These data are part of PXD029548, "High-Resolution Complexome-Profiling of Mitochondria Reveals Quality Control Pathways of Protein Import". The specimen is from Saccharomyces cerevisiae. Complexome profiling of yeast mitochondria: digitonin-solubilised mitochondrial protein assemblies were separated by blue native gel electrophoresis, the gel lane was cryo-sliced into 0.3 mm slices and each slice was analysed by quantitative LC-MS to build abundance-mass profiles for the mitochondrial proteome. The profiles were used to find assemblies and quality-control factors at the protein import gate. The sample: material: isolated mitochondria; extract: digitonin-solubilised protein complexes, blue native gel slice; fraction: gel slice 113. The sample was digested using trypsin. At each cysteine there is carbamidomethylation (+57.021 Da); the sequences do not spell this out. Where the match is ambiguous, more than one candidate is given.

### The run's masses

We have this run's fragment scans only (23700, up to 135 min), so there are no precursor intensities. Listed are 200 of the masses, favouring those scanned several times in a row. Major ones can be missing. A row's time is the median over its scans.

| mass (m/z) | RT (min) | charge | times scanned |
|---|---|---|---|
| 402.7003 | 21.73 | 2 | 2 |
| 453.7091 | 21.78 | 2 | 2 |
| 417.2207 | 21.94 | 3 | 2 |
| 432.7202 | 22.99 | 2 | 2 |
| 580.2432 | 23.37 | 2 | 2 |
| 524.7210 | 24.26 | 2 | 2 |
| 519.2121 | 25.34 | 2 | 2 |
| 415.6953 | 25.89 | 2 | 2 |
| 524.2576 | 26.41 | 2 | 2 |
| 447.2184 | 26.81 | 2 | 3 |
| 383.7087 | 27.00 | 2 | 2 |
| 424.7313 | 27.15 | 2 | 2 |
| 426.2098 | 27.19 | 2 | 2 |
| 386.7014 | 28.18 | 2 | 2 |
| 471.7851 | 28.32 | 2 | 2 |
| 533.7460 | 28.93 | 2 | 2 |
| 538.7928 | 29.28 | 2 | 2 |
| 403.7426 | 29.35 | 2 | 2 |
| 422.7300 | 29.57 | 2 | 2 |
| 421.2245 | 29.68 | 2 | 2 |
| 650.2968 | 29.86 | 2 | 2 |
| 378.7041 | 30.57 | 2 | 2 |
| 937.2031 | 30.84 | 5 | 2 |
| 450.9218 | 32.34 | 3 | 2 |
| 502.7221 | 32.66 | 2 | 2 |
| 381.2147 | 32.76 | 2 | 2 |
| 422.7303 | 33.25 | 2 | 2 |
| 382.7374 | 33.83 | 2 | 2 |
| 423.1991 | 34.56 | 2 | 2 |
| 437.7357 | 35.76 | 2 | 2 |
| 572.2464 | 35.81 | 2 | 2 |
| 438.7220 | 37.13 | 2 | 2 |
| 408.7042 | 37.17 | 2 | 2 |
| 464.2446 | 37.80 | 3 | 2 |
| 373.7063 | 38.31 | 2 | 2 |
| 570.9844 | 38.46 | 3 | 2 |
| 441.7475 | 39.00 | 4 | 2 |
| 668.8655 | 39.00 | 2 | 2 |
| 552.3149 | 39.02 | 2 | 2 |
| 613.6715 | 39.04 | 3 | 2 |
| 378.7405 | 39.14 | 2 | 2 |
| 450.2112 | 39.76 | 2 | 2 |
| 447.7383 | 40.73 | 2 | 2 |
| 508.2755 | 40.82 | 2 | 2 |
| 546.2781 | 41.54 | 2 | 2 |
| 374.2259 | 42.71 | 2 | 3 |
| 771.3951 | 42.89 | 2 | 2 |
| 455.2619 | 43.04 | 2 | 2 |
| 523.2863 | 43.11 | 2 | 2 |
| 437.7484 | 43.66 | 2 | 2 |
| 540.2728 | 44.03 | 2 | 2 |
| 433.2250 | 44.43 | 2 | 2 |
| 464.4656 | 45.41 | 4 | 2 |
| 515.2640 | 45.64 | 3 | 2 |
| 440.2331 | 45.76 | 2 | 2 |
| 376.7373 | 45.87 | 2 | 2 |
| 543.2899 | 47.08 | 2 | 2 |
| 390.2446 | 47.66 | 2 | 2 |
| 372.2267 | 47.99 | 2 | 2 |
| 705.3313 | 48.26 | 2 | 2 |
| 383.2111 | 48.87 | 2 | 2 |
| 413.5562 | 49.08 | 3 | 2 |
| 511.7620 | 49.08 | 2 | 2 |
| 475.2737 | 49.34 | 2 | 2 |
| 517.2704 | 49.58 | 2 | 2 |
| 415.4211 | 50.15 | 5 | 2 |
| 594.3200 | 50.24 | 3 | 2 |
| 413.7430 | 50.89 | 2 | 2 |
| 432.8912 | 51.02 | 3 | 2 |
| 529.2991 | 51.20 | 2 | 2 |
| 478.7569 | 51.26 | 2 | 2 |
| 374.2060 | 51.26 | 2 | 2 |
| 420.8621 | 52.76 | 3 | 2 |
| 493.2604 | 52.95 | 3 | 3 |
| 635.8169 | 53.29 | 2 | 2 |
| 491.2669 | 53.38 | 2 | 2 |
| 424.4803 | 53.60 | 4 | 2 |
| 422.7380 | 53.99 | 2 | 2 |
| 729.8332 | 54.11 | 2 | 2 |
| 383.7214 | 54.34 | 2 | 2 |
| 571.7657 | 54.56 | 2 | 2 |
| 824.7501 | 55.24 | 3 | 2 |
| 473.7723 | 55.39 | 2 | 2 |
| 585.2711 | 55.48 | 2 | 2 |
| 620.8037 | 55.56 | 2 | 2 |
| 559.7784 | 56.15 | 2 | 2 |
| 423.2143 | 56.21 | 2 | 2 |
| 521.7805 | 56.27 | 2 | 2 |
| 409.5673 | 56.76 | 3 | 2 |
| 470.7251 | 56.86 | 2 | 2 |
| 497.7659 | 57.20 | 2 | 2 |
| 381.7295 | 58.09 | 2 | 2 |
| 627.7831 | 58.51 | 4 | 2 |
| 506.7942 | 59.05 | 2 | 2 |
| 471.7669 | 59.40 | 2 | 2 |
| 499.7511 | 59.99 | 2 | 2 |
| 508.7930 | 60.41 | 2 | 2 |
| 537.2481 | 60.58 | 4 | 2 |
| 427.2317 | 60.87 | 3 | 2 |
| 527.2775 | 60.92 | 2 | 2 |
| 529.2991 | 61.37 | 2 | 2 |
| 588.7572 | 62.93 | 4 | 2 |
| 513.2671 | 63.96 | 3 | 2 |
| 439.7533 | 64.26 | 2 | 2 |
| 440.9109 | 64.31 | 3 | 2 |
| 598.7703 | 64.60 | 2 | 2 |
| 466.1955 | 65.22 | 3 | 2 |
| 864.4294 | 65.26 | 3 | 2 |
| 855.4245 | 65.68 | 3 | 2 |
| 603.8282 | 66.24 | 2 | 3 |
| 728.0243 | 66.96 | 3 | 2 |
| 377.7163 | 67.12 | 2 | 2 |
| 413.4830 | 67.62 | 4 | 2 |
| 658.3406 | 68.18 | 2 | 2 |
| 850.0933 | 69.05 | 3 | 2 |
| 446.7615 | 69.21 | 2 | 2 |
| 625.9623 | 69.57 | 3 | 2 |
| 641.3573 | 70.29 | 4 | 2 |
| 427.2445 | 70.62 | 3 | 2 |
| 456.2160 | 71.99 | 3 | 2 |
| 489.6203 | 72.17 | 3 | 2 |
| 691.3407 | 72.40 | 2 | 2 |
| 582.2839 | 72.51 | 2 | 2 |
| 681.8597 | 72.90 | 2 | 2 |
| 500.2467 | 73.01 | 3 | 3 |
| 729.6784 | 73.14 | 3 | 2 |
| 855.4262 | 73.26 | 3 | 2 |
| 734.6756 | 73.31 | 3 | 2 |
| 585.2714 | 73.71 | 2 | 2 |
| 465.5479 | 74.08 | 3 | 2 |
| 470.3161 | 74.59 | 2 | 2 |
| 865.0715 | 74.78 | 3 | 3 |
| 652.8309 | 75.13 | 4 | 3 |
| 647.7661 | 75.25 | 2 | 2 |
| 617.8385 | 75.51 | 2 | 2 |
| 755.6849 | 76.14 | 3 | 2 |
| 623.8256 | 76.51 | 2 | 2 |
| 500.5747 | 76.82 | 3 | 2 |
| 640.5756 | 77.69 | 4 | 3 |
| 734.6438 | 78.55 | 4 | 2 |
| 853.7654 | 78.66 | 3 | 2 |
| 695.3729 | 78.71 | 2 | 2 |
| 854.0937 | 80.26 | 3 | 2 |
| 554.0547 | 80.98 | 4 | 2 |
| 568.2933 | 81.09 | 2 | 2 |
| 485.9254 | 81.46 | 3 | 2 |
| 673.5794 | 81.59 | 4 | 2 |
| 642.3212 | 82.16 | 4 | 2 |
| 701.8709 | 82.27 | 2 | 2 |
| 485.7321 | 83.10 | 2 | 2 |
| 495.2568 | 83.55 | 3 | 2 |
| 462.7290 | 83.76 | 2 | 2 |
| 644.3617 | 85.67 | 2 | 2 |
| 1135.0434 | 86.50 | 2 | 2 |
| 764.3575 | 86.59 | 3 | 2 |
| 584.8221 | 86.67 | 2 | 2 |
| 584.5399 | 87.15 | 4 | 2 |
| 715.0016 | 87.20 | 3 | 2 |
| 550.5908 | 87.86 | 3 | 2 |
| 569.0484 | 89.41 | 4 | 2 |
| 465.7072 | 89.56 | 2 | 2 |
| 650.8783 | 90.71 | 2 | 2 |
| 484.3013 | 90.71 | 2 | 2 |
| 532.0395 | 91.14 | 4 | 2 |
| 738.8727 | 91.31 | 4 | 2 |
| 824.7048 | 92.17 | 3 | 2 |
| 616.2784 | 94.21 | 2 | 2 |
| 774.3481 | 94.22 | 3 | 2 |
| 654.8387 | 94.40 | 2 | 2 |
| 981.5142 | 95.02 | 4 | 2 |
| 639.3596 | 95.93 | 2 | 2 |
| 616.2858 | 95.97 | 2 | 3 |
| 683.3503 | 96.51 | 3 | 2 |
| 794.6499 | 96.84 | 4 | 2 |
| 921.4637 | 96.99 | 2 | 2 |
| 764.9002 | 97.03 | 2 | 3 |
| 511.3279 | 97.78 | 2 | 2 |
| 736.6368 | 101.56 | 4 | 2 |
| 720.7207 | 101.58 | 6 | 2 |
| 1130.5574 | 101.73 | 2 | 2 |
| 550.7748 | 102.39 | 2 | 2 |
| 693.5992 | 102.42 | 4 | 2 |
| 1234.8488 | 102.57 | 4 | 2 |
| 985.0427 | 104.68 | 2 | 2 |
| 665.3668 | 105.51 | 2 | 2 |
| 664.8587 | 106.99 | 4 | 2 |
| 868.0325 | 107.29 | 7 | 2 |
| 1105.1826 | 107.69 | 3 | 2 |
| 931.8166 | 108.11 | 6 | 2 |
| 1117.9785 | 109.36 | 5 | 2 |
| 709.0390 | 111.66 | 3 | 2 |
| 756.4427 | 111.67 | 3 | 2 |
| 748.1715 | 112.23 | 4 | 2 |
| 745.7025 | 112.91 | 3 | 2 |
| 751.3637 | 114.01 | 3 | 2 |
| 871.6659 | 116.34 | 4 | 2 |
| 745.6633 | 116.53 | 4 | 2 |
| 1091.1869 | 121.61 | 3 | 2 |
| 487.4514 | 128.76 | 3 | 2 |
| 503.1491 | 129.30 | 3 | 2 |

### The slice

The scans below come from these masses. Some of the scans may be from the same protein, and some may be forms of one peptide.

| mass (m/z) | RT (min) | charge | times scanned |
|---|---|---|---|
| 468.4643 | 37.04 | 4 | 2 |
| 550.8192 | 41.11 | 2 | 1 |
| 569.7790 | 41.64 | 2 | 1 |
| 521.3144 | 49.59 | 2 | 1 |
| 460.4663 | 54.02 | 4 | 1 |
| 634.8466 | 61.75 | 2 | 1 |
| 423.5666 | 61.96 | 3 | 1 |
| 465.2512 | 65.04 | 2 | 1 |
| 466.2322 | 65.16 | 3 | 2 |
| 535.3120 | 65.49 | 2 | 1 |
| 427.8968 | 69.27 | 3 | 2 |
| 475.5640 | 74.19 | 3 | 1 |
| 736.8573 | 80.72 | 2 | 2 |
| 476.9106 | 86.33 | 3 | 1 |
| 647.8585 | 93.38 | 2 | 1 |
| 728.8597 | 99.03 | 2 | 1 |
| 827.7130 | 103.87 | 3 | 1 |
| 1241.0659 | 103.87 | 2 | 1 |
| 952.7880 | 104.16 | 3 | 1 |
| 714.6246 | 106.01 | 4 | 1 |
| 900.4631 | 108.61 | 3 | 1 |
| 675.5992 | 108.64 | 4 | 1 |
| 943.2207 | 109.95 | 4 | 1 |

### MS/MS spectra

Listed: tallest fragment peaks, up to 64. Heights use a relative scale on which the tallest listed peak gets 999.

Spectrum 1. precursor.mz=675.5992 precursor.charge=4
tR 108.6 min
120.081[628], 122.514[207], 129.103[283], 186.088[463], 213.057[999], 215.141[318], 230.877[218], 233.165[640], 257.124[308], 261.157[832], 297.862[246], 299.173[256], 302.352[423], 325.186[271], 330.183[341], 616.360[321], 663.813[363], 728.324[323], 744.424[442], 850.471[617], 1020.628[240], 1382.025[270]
Proposed peptide: IFSLTSILANAIENDSCPHELINK
Reliability: 0.60
Ions assigned:
616.360: y5
850.471: y7 +PH
728.324: y12²⁺
261.157: b2 +IF
744.424: b7-H2O
233.165: a2
257.124: int(ANA)
120.081: immonium F

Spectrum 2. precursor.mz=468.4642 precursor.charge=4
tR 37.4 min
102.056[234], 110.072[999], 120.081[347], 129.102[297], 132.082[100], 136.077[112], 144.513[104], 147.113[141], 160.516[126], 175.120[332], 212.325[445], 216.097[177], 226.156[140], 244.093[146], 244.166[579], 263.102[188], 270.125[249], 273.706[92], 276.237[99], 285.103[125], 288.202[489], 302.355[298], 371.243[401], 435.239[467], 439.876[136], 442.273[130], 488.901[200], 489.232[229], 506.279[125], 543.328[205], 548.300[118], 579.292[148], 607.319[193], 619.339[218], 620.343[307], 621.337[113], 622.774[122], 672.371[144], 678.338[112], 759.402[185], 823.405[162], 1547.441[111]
Proposed peptide: NEVFHM[+15.9949]HHSETAM[+15.9949]LR
Reliability: 0.98
Ions assigned:
175.120: y1 +R
288.202: y2 +L
435.239: y3 +M[+15.9949]
506.279: y4 +A
607.319: y5 +T
823.405: y7 +SE
622.774: y10²⁺ +M[+15.9949]HH
244.093: b2 +NE
371.243: y3-CH4SO
543.328: y5-CH4SO
672.371: y6-CH4SO
759.402: y7-CH4SO
216.097: a2
102.056: immonium E
110.072: immonium H
120.081: immonium F

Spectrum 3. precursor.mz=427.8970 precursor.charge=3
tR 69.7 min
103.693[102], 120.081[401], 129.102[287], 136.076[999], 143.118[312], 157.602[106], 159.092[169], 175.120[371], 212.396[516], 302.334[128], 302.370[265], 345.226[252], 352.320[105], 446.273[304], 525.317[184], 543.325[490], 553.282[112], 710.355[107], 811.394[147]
Proposed peptide: YNKFWPTVAR
Reliability: 0.99
Ions assigned:
175.120: y1 +R
345.226: y3 +VA
446.273: y4 +T
543.325: y5 +P
553.282: b4
525.317: y5-H2O
120.081: immonium F
136.076: immonium Y
159.092: immonium W

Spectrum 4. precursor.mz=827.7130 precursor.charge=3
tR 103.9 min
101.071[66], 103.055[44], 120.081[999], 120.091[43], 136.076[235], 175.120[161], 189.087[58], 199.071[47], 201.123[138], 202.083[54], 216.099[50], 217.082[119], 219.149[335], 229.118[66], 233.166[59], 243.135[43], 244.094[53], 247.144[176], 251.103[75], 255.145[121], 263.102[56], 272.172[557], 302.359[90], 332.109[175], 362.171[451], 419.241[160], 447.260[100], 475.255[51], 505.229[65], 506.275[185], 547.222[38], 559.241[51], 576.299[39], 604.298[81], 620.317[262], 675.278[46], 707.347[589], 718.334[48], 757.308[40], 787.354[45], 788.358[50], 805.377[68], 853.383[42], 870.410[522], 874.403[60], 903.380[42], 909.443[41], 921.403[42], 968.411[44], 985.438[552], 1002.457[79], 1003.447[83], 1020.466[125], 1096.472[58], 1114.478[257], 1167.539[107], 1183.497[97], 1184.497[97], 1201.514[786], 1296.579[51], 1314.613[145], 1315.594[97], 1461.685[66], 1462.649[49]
Proposed peptide: VFDIENSSQFLSEDYSNSFPR
Reliability: 0.99
Ions assigned:
175.120: y1 +R
272.172: y2 +P
419.241: y3 +F
506.275: y4 +S
620.317: y5 +N
707.347: y6 +S
870.410: y7 +Y
985.438: y8 +D
1114.478: y9 +E
1201.514: y10 +S
247.144: b2 +VF
362.171: b3 +D
475.255: b4 +I
604.298: b5 +E
805.377: b7 +NS
1020.466: b9 +SQ
1167.539: b10 +F
255.145: y2-NH3
853.383: y7-NH3
968.411: y8-NH3
1096.472: y9-H2O
1183.497: y10-H2O
1184.497: y10-NH3
1296.579: y11-H2O
874.403: b8-H2O
1002.457: b9-H2O
1003.447: b9-NH3
219.149: a2
447.260: a4
189.087: int(SE-CO)
199.071: int(SE-H2O)
201.123: int(LS)
202.083: int(NS)
216.099: int(SQ)
217.082: int(SE)
229.118: int(DI)
243.135: int(IE)
244.094: int(EN)
251.103: int(YS)
263.102: int(FD)
332.109: int(SED)
505.229: int(FDIE)
101.071: immonium Q
120.081: immonium F
136.076: immonium Y

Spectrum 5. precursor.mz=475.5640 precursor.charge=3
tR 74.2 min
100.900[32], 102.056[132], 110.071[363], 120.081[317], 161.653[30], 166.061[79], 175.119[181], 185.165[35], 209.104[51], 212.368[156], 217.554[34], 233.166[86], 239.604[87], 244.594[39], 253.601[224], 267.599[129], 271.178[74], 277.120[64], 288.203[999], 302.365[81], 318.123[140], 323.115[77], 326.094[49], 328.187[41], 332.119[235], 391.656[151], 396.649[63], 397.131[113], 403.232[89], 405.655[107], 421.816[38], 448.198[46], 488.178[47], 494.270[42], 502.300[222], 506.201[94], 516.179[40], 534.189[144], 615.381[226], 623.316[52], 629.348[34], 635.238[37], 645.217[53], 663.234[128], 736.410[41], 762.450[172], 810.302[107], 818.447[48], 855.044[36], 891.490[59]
Proposed peptide: [+27.9949]-HCAHEFIVDLR
Reliability: 0.90
Ions assigned:
175.119: y1 +R
288.203: y2 +L
403.232: y3 +D
502.300: y4 +V
615.381: y5 +I
762.450: y6 +F
891.490: y7 +E
166.061: b1 +[+27.9949]-H
326.094: b2 +C
397.131: b3 +A
534.189: b4 +H
267.599: b4²⁺
663.234: b5 +E
332.119: b5²⁺
810.302: b6 +F
405.655: b6²⁺
271.178: y2-NH3
516.179: b4-H2O
645.217: b5-H2O
323.115: b5-H2O²⁺
396.649: b6-H2O²⁺
635.238: a5
209.104: int(AH)
277.120: int(EF)
328.187: int(IVD)
102.056: immonium E
110.071: immonium H
120.081: immonium F

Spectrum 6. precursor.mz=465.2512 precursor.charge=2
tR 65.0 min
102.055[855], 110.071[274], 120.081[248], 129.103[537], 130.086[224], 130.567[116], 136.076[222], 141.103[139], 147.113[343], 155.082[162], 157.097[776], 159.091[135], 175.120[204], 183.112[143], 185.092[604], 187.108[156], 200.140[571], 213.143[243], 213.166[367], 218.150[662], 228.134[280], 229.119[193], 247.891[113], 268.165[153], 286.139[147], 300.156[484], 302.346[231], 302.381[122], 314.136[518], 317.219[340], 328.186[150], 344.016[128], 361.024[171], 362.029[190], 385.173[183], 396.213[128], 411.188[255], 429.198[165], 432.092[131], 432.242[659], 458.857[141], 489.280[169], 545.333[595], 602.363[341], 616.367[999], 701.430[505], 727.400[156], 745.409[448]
Proposed peptide: [+27.9949]-GVEAIDVAK
Reliability: 0.90
Ions assigned:
147.113: y1 +K
218.150: y2 +A
317.219: y3 +V
432.242: y4 +D
545.333: y5 +I
616.367: y6 +A
745.409: y7 +E
185.092: b2 +[+27.9949]-GV
314.136: b3 +E
385.173: b4 +A
129.103: y1-H2O
130.086: y1-NH3
200.140: y2-H2O
727.400: y7-H2O
157.097: a2
286.139: a3
229.119: int(VE)
300.156: int(VEA)
328.186: int(IDV)
429.198: int(EAID)
102.055: immonium E

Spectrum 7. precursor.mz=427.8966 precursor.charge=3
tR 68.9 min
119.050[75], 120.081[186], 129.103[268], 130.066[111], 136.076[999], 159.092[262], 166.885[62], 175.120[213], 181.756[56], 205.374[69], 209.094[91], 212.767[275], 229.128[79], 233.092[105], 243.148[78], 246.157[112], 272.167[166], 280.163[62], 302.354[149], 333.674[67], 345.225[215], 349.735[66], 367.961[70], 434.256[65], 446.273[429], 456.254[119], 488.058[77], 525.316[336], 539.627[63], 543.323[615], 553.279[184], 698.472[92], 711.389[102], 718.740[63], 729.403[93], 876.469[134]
Same precursor as scan 3. The peaks in common include scan 3's b4, y1, y3, y4 and y5.
Proposed peptide: YNKFWPTVAR
Reliability: 0.99
Ions assigned:
175.120: y1 +R
246.157: y2 +A
345.225: y3 +V
446.273: y4 +T
543.323: y5 +P
272.167: y5²⁺
729.403: y6 +W
876.469: y7 +F
553.279: b4
229.128: y2-NH3
525.316: y5-H2O
711.389: y6-H2O
120.081: immonium F
136.076: immonium Y
159.092: immonium W

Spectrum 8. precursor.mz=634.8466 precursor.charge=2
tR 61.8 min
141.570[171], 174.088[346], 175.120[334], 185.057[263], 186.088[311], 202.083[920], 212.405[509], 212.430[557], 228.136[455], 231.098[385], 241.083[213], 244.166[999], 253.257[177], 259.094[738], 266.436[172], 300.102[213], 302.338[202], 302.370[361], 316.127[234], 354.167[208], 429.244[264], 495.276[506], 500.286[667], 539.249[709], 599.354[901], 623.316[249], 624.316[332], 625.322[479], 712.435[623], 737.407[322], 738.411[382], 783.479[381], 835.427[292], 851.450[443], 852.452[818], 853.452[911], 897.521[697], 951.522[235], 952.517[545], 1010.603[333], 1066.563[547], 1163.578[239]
Proposed peptide: EEINALVAGQPK
Reliability: 0.99
Ions assigned:
244.166: y2 +PK
429.244: y4 +GQ
500.286: y5 +A
599.354: y6 +V
712.435: y7 +L
783.479: y8 +A
897.521: y9 +N
1010.603: y10 +I
259.094: b2 +EE
241.083: b2-H2O
354.167: b3-H2O
539.249: b5-H2O
231.098: a2
228.136: int(VAG)

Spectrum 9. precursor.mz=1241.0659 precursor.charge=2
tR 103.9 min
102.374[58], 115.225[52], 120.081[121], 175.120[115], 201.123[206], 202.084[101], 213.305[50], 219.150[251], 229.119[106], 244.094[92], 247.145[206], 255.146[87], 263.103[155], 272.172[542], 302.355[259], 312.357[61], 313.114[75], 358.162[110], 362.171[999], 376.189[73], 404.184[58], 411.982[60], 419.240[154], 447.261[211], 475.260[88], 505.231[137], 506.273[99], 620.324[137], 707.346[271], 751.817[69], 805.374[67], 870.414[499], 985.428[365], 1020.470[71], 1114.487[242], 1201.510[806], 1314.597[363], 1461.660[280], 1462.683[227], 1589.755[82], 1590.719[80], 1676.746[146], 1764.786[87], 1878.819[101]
The same neutral mass as scan 4, at another charge and at about the same time. The peaks in common include scan 4's y3, y4, y5, y6, y7, y8, y9 and y10.
Proposed peptide: VFDIENSSQFLSEDYSNSFPR
Reliability: 0.99
Ions assigned:
175.120: y1 +R
272.172: y2 +P
419.240: y3 +F
506.273: y4 +S
620.324: y5 +N
707.346: y6 +S
870.414: y7 +Y
985.428: y8 +D
1114.487: y9 +E
1201.510: y10 +S
1314.597: y11 +L
1461.660: y12 +F
1676.746: y14 +SQ
247.145: b2 +VF
362.171: b3 +D
475.260: b4 +I
805.374: b7 +ENS
1020.470: b9 +SQ
255.146: y2-NH3
219.150: a2
447.261: a4
201.123: int(LS)
202.084: int(NS)
229.119: int(DI)
244.094: int(EN)
263.103: int(FD)
358.162: int(DIE)
376.189: int(FDI)
505.231: int(FDIE)
120.081: immonium F

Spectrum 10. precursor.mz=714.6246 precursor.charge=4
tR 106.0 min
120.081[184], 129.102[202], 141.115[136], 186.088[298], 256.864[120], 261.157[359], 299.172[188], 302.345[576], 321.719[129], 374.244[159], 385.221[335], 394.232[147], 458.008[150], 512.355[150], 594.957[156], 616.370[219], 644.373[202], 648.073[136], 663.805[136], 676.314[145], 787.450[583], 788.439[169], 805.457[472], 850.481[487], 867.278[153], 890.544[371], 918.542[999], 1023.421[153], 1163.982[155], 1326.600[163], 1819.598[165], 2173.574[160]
Proposed peptide: RIFSLTSILANAIENDSCPHELINK
Reliability: 0.90
Ions assigned:
261.157: y2 +NK
374.244: y3 +I
616.370: y5 +EL
850.481: y7 +PH
1326.600: y11
663.805: y11²⁺
805.457: b7
918.542: b8 +I
644.373: b12²⁺
129.102: y1-H2O
787.450: b7-H2O
788.439: b7-NH3
394.232: b7-H2O²⁺
890.544: a8
186.088: int(AN)
299.172: int(LAN)
120.081: immonium F

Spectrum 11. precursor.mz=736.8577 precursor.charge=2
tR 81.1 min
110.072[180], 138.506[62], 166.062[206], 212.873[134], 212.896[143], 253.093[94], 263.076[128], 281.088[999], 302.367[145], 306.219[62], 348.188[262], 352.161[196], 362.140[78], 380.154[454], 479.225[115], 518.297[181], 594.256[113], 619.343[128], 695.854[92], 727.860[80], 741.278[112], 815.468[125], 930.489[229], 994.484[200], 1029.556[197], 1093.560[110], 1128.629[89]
Proposed peptide: [+27.9949]-HDVVDM[+15.9949]ITGIGGSK
Reliability: 0.85
Ions assigned:
348.188: y4
518.297: y6 +GI
619.343: y7 +T
994.484: y10 +DM[+15.9949]I
1093.560: y11 +V
166.062: b1 +[+27.9949]-H
281.088: b2 +D
380.154: b3 +V
479.225: b4 +V
594.256: b5 +D
741.278: b6 +M[+15.9949]
930.489: y10-CH4SO
1029.556: y11-CH4SO
1128.629: y12-CH4SO
263.076: b2-H2O
362.140: b3-H2O
253.093: a2
352.161: a3
727.860: precursor-H2O²⁺
110.072: immonium H

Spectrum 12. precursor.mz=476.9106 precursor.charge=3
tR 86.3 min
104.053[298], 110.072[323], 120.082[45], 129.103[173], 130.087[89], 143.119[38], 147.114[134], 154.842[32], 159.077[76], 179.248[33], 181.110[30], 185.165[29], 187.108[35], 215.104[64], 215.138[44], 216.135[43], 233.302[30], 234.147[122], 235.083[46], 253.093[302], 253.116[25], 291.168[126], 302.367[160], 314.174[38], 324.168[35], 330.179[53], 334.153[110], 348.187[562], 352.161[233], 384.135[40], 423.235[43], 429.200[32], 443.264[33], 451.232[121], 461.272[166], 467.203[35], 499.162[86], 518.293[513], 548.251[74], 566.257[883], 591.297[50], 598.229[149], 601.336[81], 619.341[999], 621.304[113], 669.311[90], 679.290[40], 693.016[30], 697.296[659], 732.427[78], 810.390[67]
Compared with scan 11, the neutral mass is about 43.99 Da lighter. Recurring here: that scan's y4, y6 and y7. Shifted by that mass: scan 11's b6 to 697.296.
Proposed peptide: HDVVDMITGIGGSK
Reliability: 0.99
Ions assigned:
147.114: y1 +K
234.147: y2 +S
291.168: y3 +G
348.187: y4 +G
461.272: y5 +I
518.293: y6 +G
619.341: y7 +T
732.427: y8 +I
253.093: b2 +HD
352.161: b3 +V
451.232: b4 +V
566.257: b5 +D
697.296: b6 +M
810.390: b7 +I
129.103: y1-H2O
130.087: y1-NH3
216.135: y2-H2O
330.179: y4-H2O
443.264: y5-H2O
601.336: y7-H2O
423.235: y9-H2O²⁺
235.083: b2-H2O
334.153: b3-H2O
548.251: b5-H2O
679.290: b6-H2O
324.168: a3
159.077: int(TG)
187.108: int(DV-CO)
215.104: int(DV)
215.138: int(IT)
429.200: int(DVVD)
104.053: immonium M
110.072: immonium H

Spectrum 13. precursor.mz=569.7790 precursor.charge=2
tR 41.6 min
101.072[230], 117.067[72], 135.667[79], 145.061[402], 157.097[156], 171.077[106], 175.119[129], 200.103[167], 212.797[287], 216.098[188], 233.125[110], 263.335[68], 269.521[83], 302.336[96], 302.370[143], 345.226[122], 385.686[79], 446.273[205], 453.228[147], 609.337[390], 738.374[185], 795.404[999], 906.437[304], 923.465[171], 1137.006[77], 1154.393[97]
Proposed peptide: SGAQGEYTGLR
Reliability: 0.99
Ions assigned:
175.119: y1 +R
345.226: y3 +GL
446.273: y4 +T
609.337: y5 +Y
738.374: y6 +E
795.404: y7 +G
923.465: y8 +Q
145.061: b2 +SG
216.098: b3 +A
906.437: y8-NH3
453.228: y8-H2O²⁺
117.067: a2
200.103: int(AQ)
101.072: immonium Q

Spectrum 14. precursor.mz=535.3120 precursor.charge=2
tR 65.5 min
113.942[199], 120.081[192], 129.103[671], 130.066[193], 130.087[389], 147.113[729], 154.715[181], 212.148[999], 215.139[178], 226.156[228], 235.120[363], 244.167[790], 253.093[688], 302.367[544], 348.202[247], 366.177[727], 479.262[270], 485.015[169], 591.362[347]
Proposed peptide: [+27.9949]-SHLIPHLPK
Reliability: 0.50
Other possibilities: S[+27.9949]HLIPHLPK (confidence 0.35)
Ions assigned (best match):
147.113: y1 +K
244.167: y2 +P
591.362: y5 +PHL
253.093: b2 +[+27.9949]-SH
366.177: b3 +L
479.262: b4 +I
129.103: y1-H2O
130.087: y1-NH3
226.156: y2-H2O
235.120: int(PH)
348.202: int(IPH)

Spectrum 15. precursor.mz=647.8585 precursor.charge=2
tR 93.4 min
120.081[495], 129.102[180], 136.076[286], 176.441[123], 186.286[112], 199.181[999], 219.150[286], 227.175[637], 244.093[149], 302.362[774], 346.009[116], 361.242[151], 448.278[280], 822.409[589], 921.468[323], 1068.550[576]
Proposed peptide: ILFVNEMSTLK
Reliability: 0.99
Ions assigned:
361.242: y3 +TLK
448.278: y4 +S
822.409: y7 +NEM
921.468: y8 +V
1068.550: y9 +F
227.175: b2 +IL
129.102: y1-H2O
199.181: a2
244.093: int(NE)
120.081: immonium F

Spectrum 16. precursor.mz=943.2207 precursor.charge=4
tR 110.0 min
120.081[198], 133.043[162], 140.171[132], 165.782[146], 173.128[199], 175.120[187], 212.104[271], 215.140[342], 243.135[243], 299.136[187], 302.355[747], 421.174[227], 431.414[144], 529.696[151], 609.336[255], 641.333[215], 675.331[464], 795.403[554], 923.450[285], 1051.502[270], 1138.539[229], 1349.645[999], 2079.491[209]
Against scan 13, this peptide measures about 2631.31 Da heavier. Recurring here: scan 13's y1, y5, y7 and y8.
Proposed peptide: ELITSLEKDLCSITGFDGISLQPNSGAQGEYTGLR
Reliability: 0.60
Ions assigned:
175.120: y1 +R
609.336: y5
795.403: y7 +GE
923.450: y8 +Q
1051.502: y10 +GA
1138.539: y11 +S
1349.645: y13 +PN
675.331: y13²⁺
243.135: b2 +EL
215.140: a2
212.104: int(PN)
299.136: int(PNS)
421.174: int(TGFD)
120.081: immonium F
133.043: immonium C(cam)

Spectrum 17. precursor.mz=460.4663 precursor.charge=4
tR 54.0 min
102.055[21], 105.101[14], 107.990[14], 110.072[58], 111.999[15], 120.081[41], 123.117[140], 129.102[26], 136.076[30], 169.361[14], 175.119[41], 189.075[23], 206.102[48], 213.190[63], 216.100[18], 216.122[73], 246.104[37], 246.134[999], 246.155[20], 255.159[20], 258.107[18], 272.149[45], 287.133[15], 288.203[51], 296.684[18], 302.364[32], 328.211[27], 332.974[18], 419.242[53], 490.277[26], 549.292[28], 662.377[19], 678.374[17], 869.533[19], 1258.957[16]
Proposed peptide: NEVFHMHHSETAMLR
Reliability: 0.90
Ions assigned:
175.119: y1 +R
288.203: y2 +L
419.242: y3 +M
490.277: y4 +A
216.100: a2
102.055: immonium E
110.072: immonium H
120.081: immonium F

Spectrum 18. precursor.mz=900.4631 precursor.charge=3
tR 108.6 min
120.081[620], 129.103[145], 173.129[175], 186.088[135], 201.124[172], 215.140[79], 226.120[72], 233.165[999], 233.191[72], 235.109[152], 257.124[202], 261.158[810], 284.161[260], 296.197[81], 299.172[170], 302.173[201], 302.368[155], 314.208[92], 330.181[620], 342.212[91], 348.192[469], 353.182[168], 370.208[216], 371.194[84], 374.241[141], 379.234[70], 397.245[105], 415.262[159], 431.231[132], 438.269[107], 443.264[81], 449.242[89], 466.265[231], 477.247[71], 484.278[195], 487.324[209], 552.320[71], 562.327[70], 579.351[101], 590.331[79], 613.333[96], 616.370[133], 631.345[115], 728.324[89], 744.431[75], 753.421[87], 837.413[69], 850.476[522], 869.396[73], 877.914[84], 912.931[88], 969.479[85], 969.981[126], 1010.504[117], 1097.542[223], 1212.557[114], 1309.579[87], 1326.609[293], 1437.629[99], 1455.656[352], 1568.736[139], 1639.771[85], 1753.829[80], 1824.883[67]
Compared with scan 10, the neutral mass is about 156.10 Da lighter. Shared peaks include scan 10's y3, y5, y7 and y11.
Proposed peptide: IFSLTSILANAIENDSCPHELINK
Reliability: 0.99
Ions assigned:
374.241: y3 +INK
487.324: y4 +L
616.370: y5 +E
753.421: y6 +H
850.476: y7 +P
1010.504: y8 +C
1097.542: y9 +S
1212.557: y10 +D
1326.609: y11 +N
1455.656: y12 +E
728.324: y12²⁺
1568.736: y13 +I
1639.771: y14 +A
1753.829: y15 +N
1824.883: y16 +A
912.931: y16²⁺
969.479: y17²⁺ +L
261.158: b2 +IF
348.192: b3 +S
562.327: b5 +LT
129.103: y1-H2O
1309.579: y11-NH3
1437.629: y12-H2O
330.181: b3-H2O
443.264: b4-H2O
631.345: b6-H2O
744.431: b7-H2O
233.165: a2
173.129: int(SL-CO)
186.088: int(AN)
201.124: int(SL)
215.140: int(LT)
235.109: int(FS)
257.124: int(ANA)
284.161: int(SLT-H2O)
296.197: int(SIL-H2O)
299.172: int(LAN)
302.173: int(SLT)
314.208: int(SIL)
370.208: int(LANA)
449.242: int(FSLT)
477.247: int(PHEL)
590.331: int(PHELI)
120.081: immonium F
969.981: y17²⁺+i

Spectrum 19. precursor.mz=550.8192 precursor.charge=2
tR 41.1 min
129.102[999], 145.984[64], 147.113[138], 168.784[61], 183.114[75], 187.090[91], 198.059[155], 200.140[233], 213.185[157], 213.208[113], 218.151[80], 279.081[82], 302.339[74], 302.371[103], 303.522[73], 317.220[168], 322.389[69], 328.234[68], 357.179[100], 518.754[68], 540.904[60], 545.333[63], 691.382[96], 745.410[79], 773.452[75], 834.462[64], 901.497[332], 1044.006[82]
Compared with scan 6, this peptide measures about 171.14 Da heavier. The peaks in common include that scan's y1, y2, y3, y5 and y7.
Proposed peptide: AKGVEAIDVAK
Reliability: 0.99
Ions assigned:
147.113: y1 +K
218.151: y2 +A
317.220: y3 +V
545.333: y5 +ID
745.410: y7 +EA
901.497: y9 +GV
200.140: b2 +AK
129.102: y1-H2O
183.114: b2-NH3
357.179: int(GVEA)

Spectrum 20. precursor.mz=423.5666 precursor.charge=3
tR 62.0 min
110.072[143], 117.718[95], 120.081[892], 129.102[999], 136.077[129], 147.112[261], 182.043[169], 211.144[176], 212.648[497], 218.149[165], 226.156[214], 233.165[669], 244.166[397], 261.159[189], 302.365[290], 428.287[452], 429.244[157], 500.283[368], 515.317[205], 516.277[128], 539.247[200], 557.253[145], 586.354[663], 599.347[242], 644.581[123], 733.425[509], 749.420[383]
The same neutral mass as scan 8, at another charge and at about the same time. Recurring here: that scan's y2, y4, y5 and y6.
Proposed peptide: EEINALVAGQPK
Reliability: 0.99
Ions assigned:
147.112: y1 +K
244.166: y2 +P
429.244: y4 +GQ
500.283: y5 +A
599.347: y6 +V
557.253: b5
129.102: y1-H2O
226.156: y2-H2O
539.247: b5-H2O

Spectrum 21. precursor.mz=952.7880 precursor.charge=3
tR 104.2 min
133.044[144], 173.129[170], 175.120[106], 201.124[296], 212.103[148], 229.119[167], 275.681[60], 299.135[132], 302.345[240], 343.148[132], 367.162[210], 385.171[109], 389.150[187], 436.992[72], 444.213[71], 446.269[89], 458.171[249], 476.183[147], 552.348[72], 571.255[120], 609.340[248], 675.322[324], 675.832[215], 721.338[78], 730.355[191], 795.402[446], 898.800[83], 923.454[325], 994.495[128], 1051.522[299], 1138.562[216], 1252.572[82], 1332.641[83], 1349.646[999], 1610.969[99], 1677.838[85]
Against scan 13, this peptide measures about 1717.80 Da heavier. Shared peaks include that scan's y1, y4, y5, y7 and y8.
Proposed peptide: DLCSITGFDGISLQPNSGAQGEYTGLR
Reliability: 0.99
Ions assigned:
175.120: y1 +R
446.269: y4 +TGL
609.340: y5 +Y
795.402: y7 +GE
923.454: y8 +Q
994.495: y9 +A
1051.522: y10 +G
1138.562: y11 +S
1252.572: y12 +N
1349.646: y13 +P
675.322: y13²⁺
1677.838: y16 +SLQ
229.119: b2 +DL
389.150: b3 +C
476.183: b4 +S
1332.641: y13-NH3
730.355: y14-H2O²⁺
458.171: b4-H2O
571.255: b5-H2O
201.124: a2
212.103: int(PN)
299.135: int(PNS)
133.044: immonium C(cam)

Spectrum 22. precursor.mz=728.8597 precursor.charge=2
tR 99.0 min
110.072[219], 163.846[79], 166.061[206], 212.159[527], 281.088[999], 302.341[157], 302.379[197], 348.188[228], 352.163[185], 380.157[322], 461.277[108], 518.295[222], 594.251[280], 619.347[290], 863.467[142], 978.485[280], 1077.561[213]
Relative to scan 11, this peptide measures about 16.00 Da lighter. Shared peaks include that scan's b1, b2, b3, b5, y4, y6 and y7. Shifted by that mass: scan 11's y10 to 978.485, y11 to 1077.561.
Proposed peptide: [+27.9949]-HDVVDMITGIGGSK
Reliability: 0.85
Ions assigned:
348.188: y4
461.277: y5 +I
518.295: y6 +G
619.347: y7 +T
863.467: y9 +MI
978.485: y10 +D
1077.561: y11 +V
166.061: b1 +[+27.9949]-H
281.088: b2 +D
380.157: b3 +V
594.251: b5 +VD
352.163: a3
110.072: immonium H

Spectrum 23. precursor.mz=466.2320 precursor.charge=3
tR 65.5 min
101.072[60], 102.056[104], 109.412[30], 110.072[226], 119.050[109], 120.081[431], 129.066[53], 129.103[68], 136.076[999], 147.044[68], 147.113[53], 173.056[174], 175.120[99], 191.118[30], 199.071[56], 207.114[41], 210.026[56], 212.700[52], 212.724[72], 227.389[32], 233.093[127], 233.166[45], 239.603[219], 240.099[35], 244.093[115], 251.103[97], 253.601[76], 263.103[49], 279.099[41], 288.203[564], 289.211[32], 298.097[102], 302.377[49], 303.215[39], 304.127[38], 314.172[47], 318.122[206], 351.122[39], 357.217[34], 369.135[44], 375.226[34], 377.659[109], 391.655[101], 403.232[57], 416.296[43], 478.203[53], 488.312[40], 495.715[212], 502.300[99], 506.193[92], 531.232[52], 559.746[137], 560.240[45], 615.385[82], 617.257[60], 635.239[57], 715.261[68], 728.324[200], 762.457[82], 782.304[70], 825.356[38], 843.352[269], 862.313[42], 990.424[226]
Compared with scan 5, the neutral mass is about 28.00 Da lighter. Shared peaks include that scan's y1, y2, y3, y4, y5 and y6. Shifted by that mass, divided by the ion's charge: that scan's b2 to 298.097, b3 to 369.135, b4 to 506.193, b4²⁺ to 253.601, b5 to 635.239.
Proposed peptide: HCAHEFIVDLR
Reliability: 0.99
Ions assigned:
175.120: y1 +R
288.203: y2 +L
403.232: y3 +D
502.300: y4 +V
615.385: y5 +I
762.457: y6 +F
298.097: b2 +HC
369.135: b3 +A
506.193: b4 +H
253.601: b4²⁺
635.239: b5 +E
318.122: b5²⁺
782.304: b6 +F
391.655: b6²⁺
351.122: b3-H2O
478.203: a4
102.056: immonium E
110.072: immonium H
120.081: immonium F

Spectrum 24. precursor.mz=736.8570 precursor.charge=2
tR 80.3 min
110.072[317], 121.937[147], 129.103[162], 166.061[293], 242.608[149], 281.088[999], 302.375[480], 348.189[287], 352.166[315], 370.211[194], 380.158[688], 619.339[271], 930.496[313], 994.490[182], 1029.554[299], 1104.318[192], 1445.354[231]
Proposed peptide: [+27.9949]-HDVVDM[+15.9949]ITGIGGSK
Reliability: 0.40
Ions assigned:
348.189: y4
619.339: y7 +TGI
994.490: y10 +DM[+15.9949]I
166.061: b1 +[+27.9949]-H
281.088: b2 +D
380.158: b3 +V
129.103: y1-H2O
930.496: y10-CH4SO
1029.554: y11-CH4SO
352.166: a3
110.072: immonium H

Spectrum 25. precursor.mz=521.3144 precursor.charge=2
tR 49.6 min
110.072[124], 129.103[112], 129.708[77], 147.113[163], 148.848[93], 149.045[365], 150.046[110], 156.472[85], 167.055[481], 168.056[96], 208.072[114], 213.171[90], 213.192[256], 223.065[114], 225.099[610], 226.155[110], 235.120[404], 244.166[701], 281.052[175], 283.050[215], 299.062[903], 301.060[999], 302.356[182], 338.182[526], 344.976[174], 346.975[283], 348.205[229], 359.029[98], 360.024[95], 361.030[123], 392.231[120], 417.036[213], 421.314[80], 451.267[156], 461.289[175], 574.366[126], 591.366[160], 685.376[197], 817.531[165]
Proposed peptide: SHLIPHLPK
Reliability: 0.99
Ions assigned:
147.113: y1 +K
244.166: y2 +P
591.366: y5 +PHL
817.531: y7 +LI
225.099: b2 +SH
338.182: b3 +L
451.267: b4 +I
685.376: b6 +PH
129.103: y1-H2O
226.155: y2-H2O
348.205: int(IPH)
461.289: int(HLIP)
110.072: immonium H

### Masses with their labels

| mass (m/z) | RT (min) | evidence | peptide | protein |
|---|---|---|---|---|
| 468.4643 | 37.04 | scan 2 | NEVFHM[+15.9949]HHSETAM[+15.9949]LR | GCV2 |
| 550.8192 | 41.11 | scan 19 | AKGVEAIDVAK | GCV2 |
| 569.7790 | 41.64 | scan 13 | SGAQGEYTGLR | GCV2 |
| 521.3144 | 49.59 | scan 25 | SHLIPHLPK | GCV2 |
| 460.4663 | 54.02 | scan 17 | NEVFHMHHSETAMLR | GCV2 |
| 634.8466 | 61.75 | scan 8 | EEINALVAGQPK | GCV2 |
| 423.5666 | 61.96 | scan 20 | EEINALVAGQPK | GCV2 |
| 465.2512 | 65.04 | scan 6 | [+27.9949]-GVEAIDVAK | GCV2 |
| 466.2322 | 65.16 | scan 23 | HCAHEFIVDLR | GCV2 |
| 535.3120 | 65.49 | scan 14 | [+27.9949]-SHLIPHLPK (site uncertain) | GCV2 |
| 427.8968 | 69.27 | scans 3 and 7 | YNKFWPTVAR | GCV2 |
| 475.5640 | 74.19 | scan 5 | [+27.9949]-HCAHEFIVDLR | GCV2 |
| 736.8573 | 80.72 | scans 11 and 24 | [+27.9949]-HDVVDM[+15.9949]ITGIGGSK | GCV2 |
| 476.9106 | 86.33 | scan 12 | HDVVDMITGIGGSK | GCV2 |
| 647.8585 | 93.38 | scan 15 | ILFVNEMSTLK | GCV2 |
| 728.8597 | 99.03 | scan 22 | [+27.9949]-HDVVDMITGIGGSK | GCV2 |
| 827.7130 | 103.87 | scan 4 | VFDIENSSQFLSEDYSNSFPR | GCV2 |
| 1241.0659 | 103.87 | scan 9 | VFDIENSSQFLSEDYSNSFPR | GCV2 |
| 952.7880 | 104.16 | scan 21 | DLCSITGFDGISLQPNSGAQGEYTGLR | GCV2 |
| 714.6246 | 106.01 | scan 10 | RIFSLTSILANAIENDSCPHELINK | GCV2 |
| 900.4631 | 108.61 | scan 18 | IFSLTSILANAIENDSCPHELINK | GCV2 |
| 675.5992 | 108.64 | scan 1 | IFSLTSILANAIENDSCPHELINK (uncertain) | GCV2, if the peptide is right |
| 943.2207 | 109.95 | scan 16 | ELITSLEKDLCSITGFDGISLQPNSGAQGEYTGLR (uncertain) | GCV2, if the peptide is right |

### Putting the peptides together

- Scans 2, 3, 4, 5, 6, 7, 8, 9, 10, 11, 12, 13, 14, 15, 17, 18, 19, 20, 21, 22, 23 and 25: 14 peptides of Glycine dehydrogenase (decarboxylating), mitochondrial (GCV2, P49095). These scans cover residues 428-452, 510-530, 541-555, 620-646, 793-815, 870-891, 895-905, 950-961 and 1000-1009 of its 1034 residues. Scans 1, 16 and 24 may belong here too.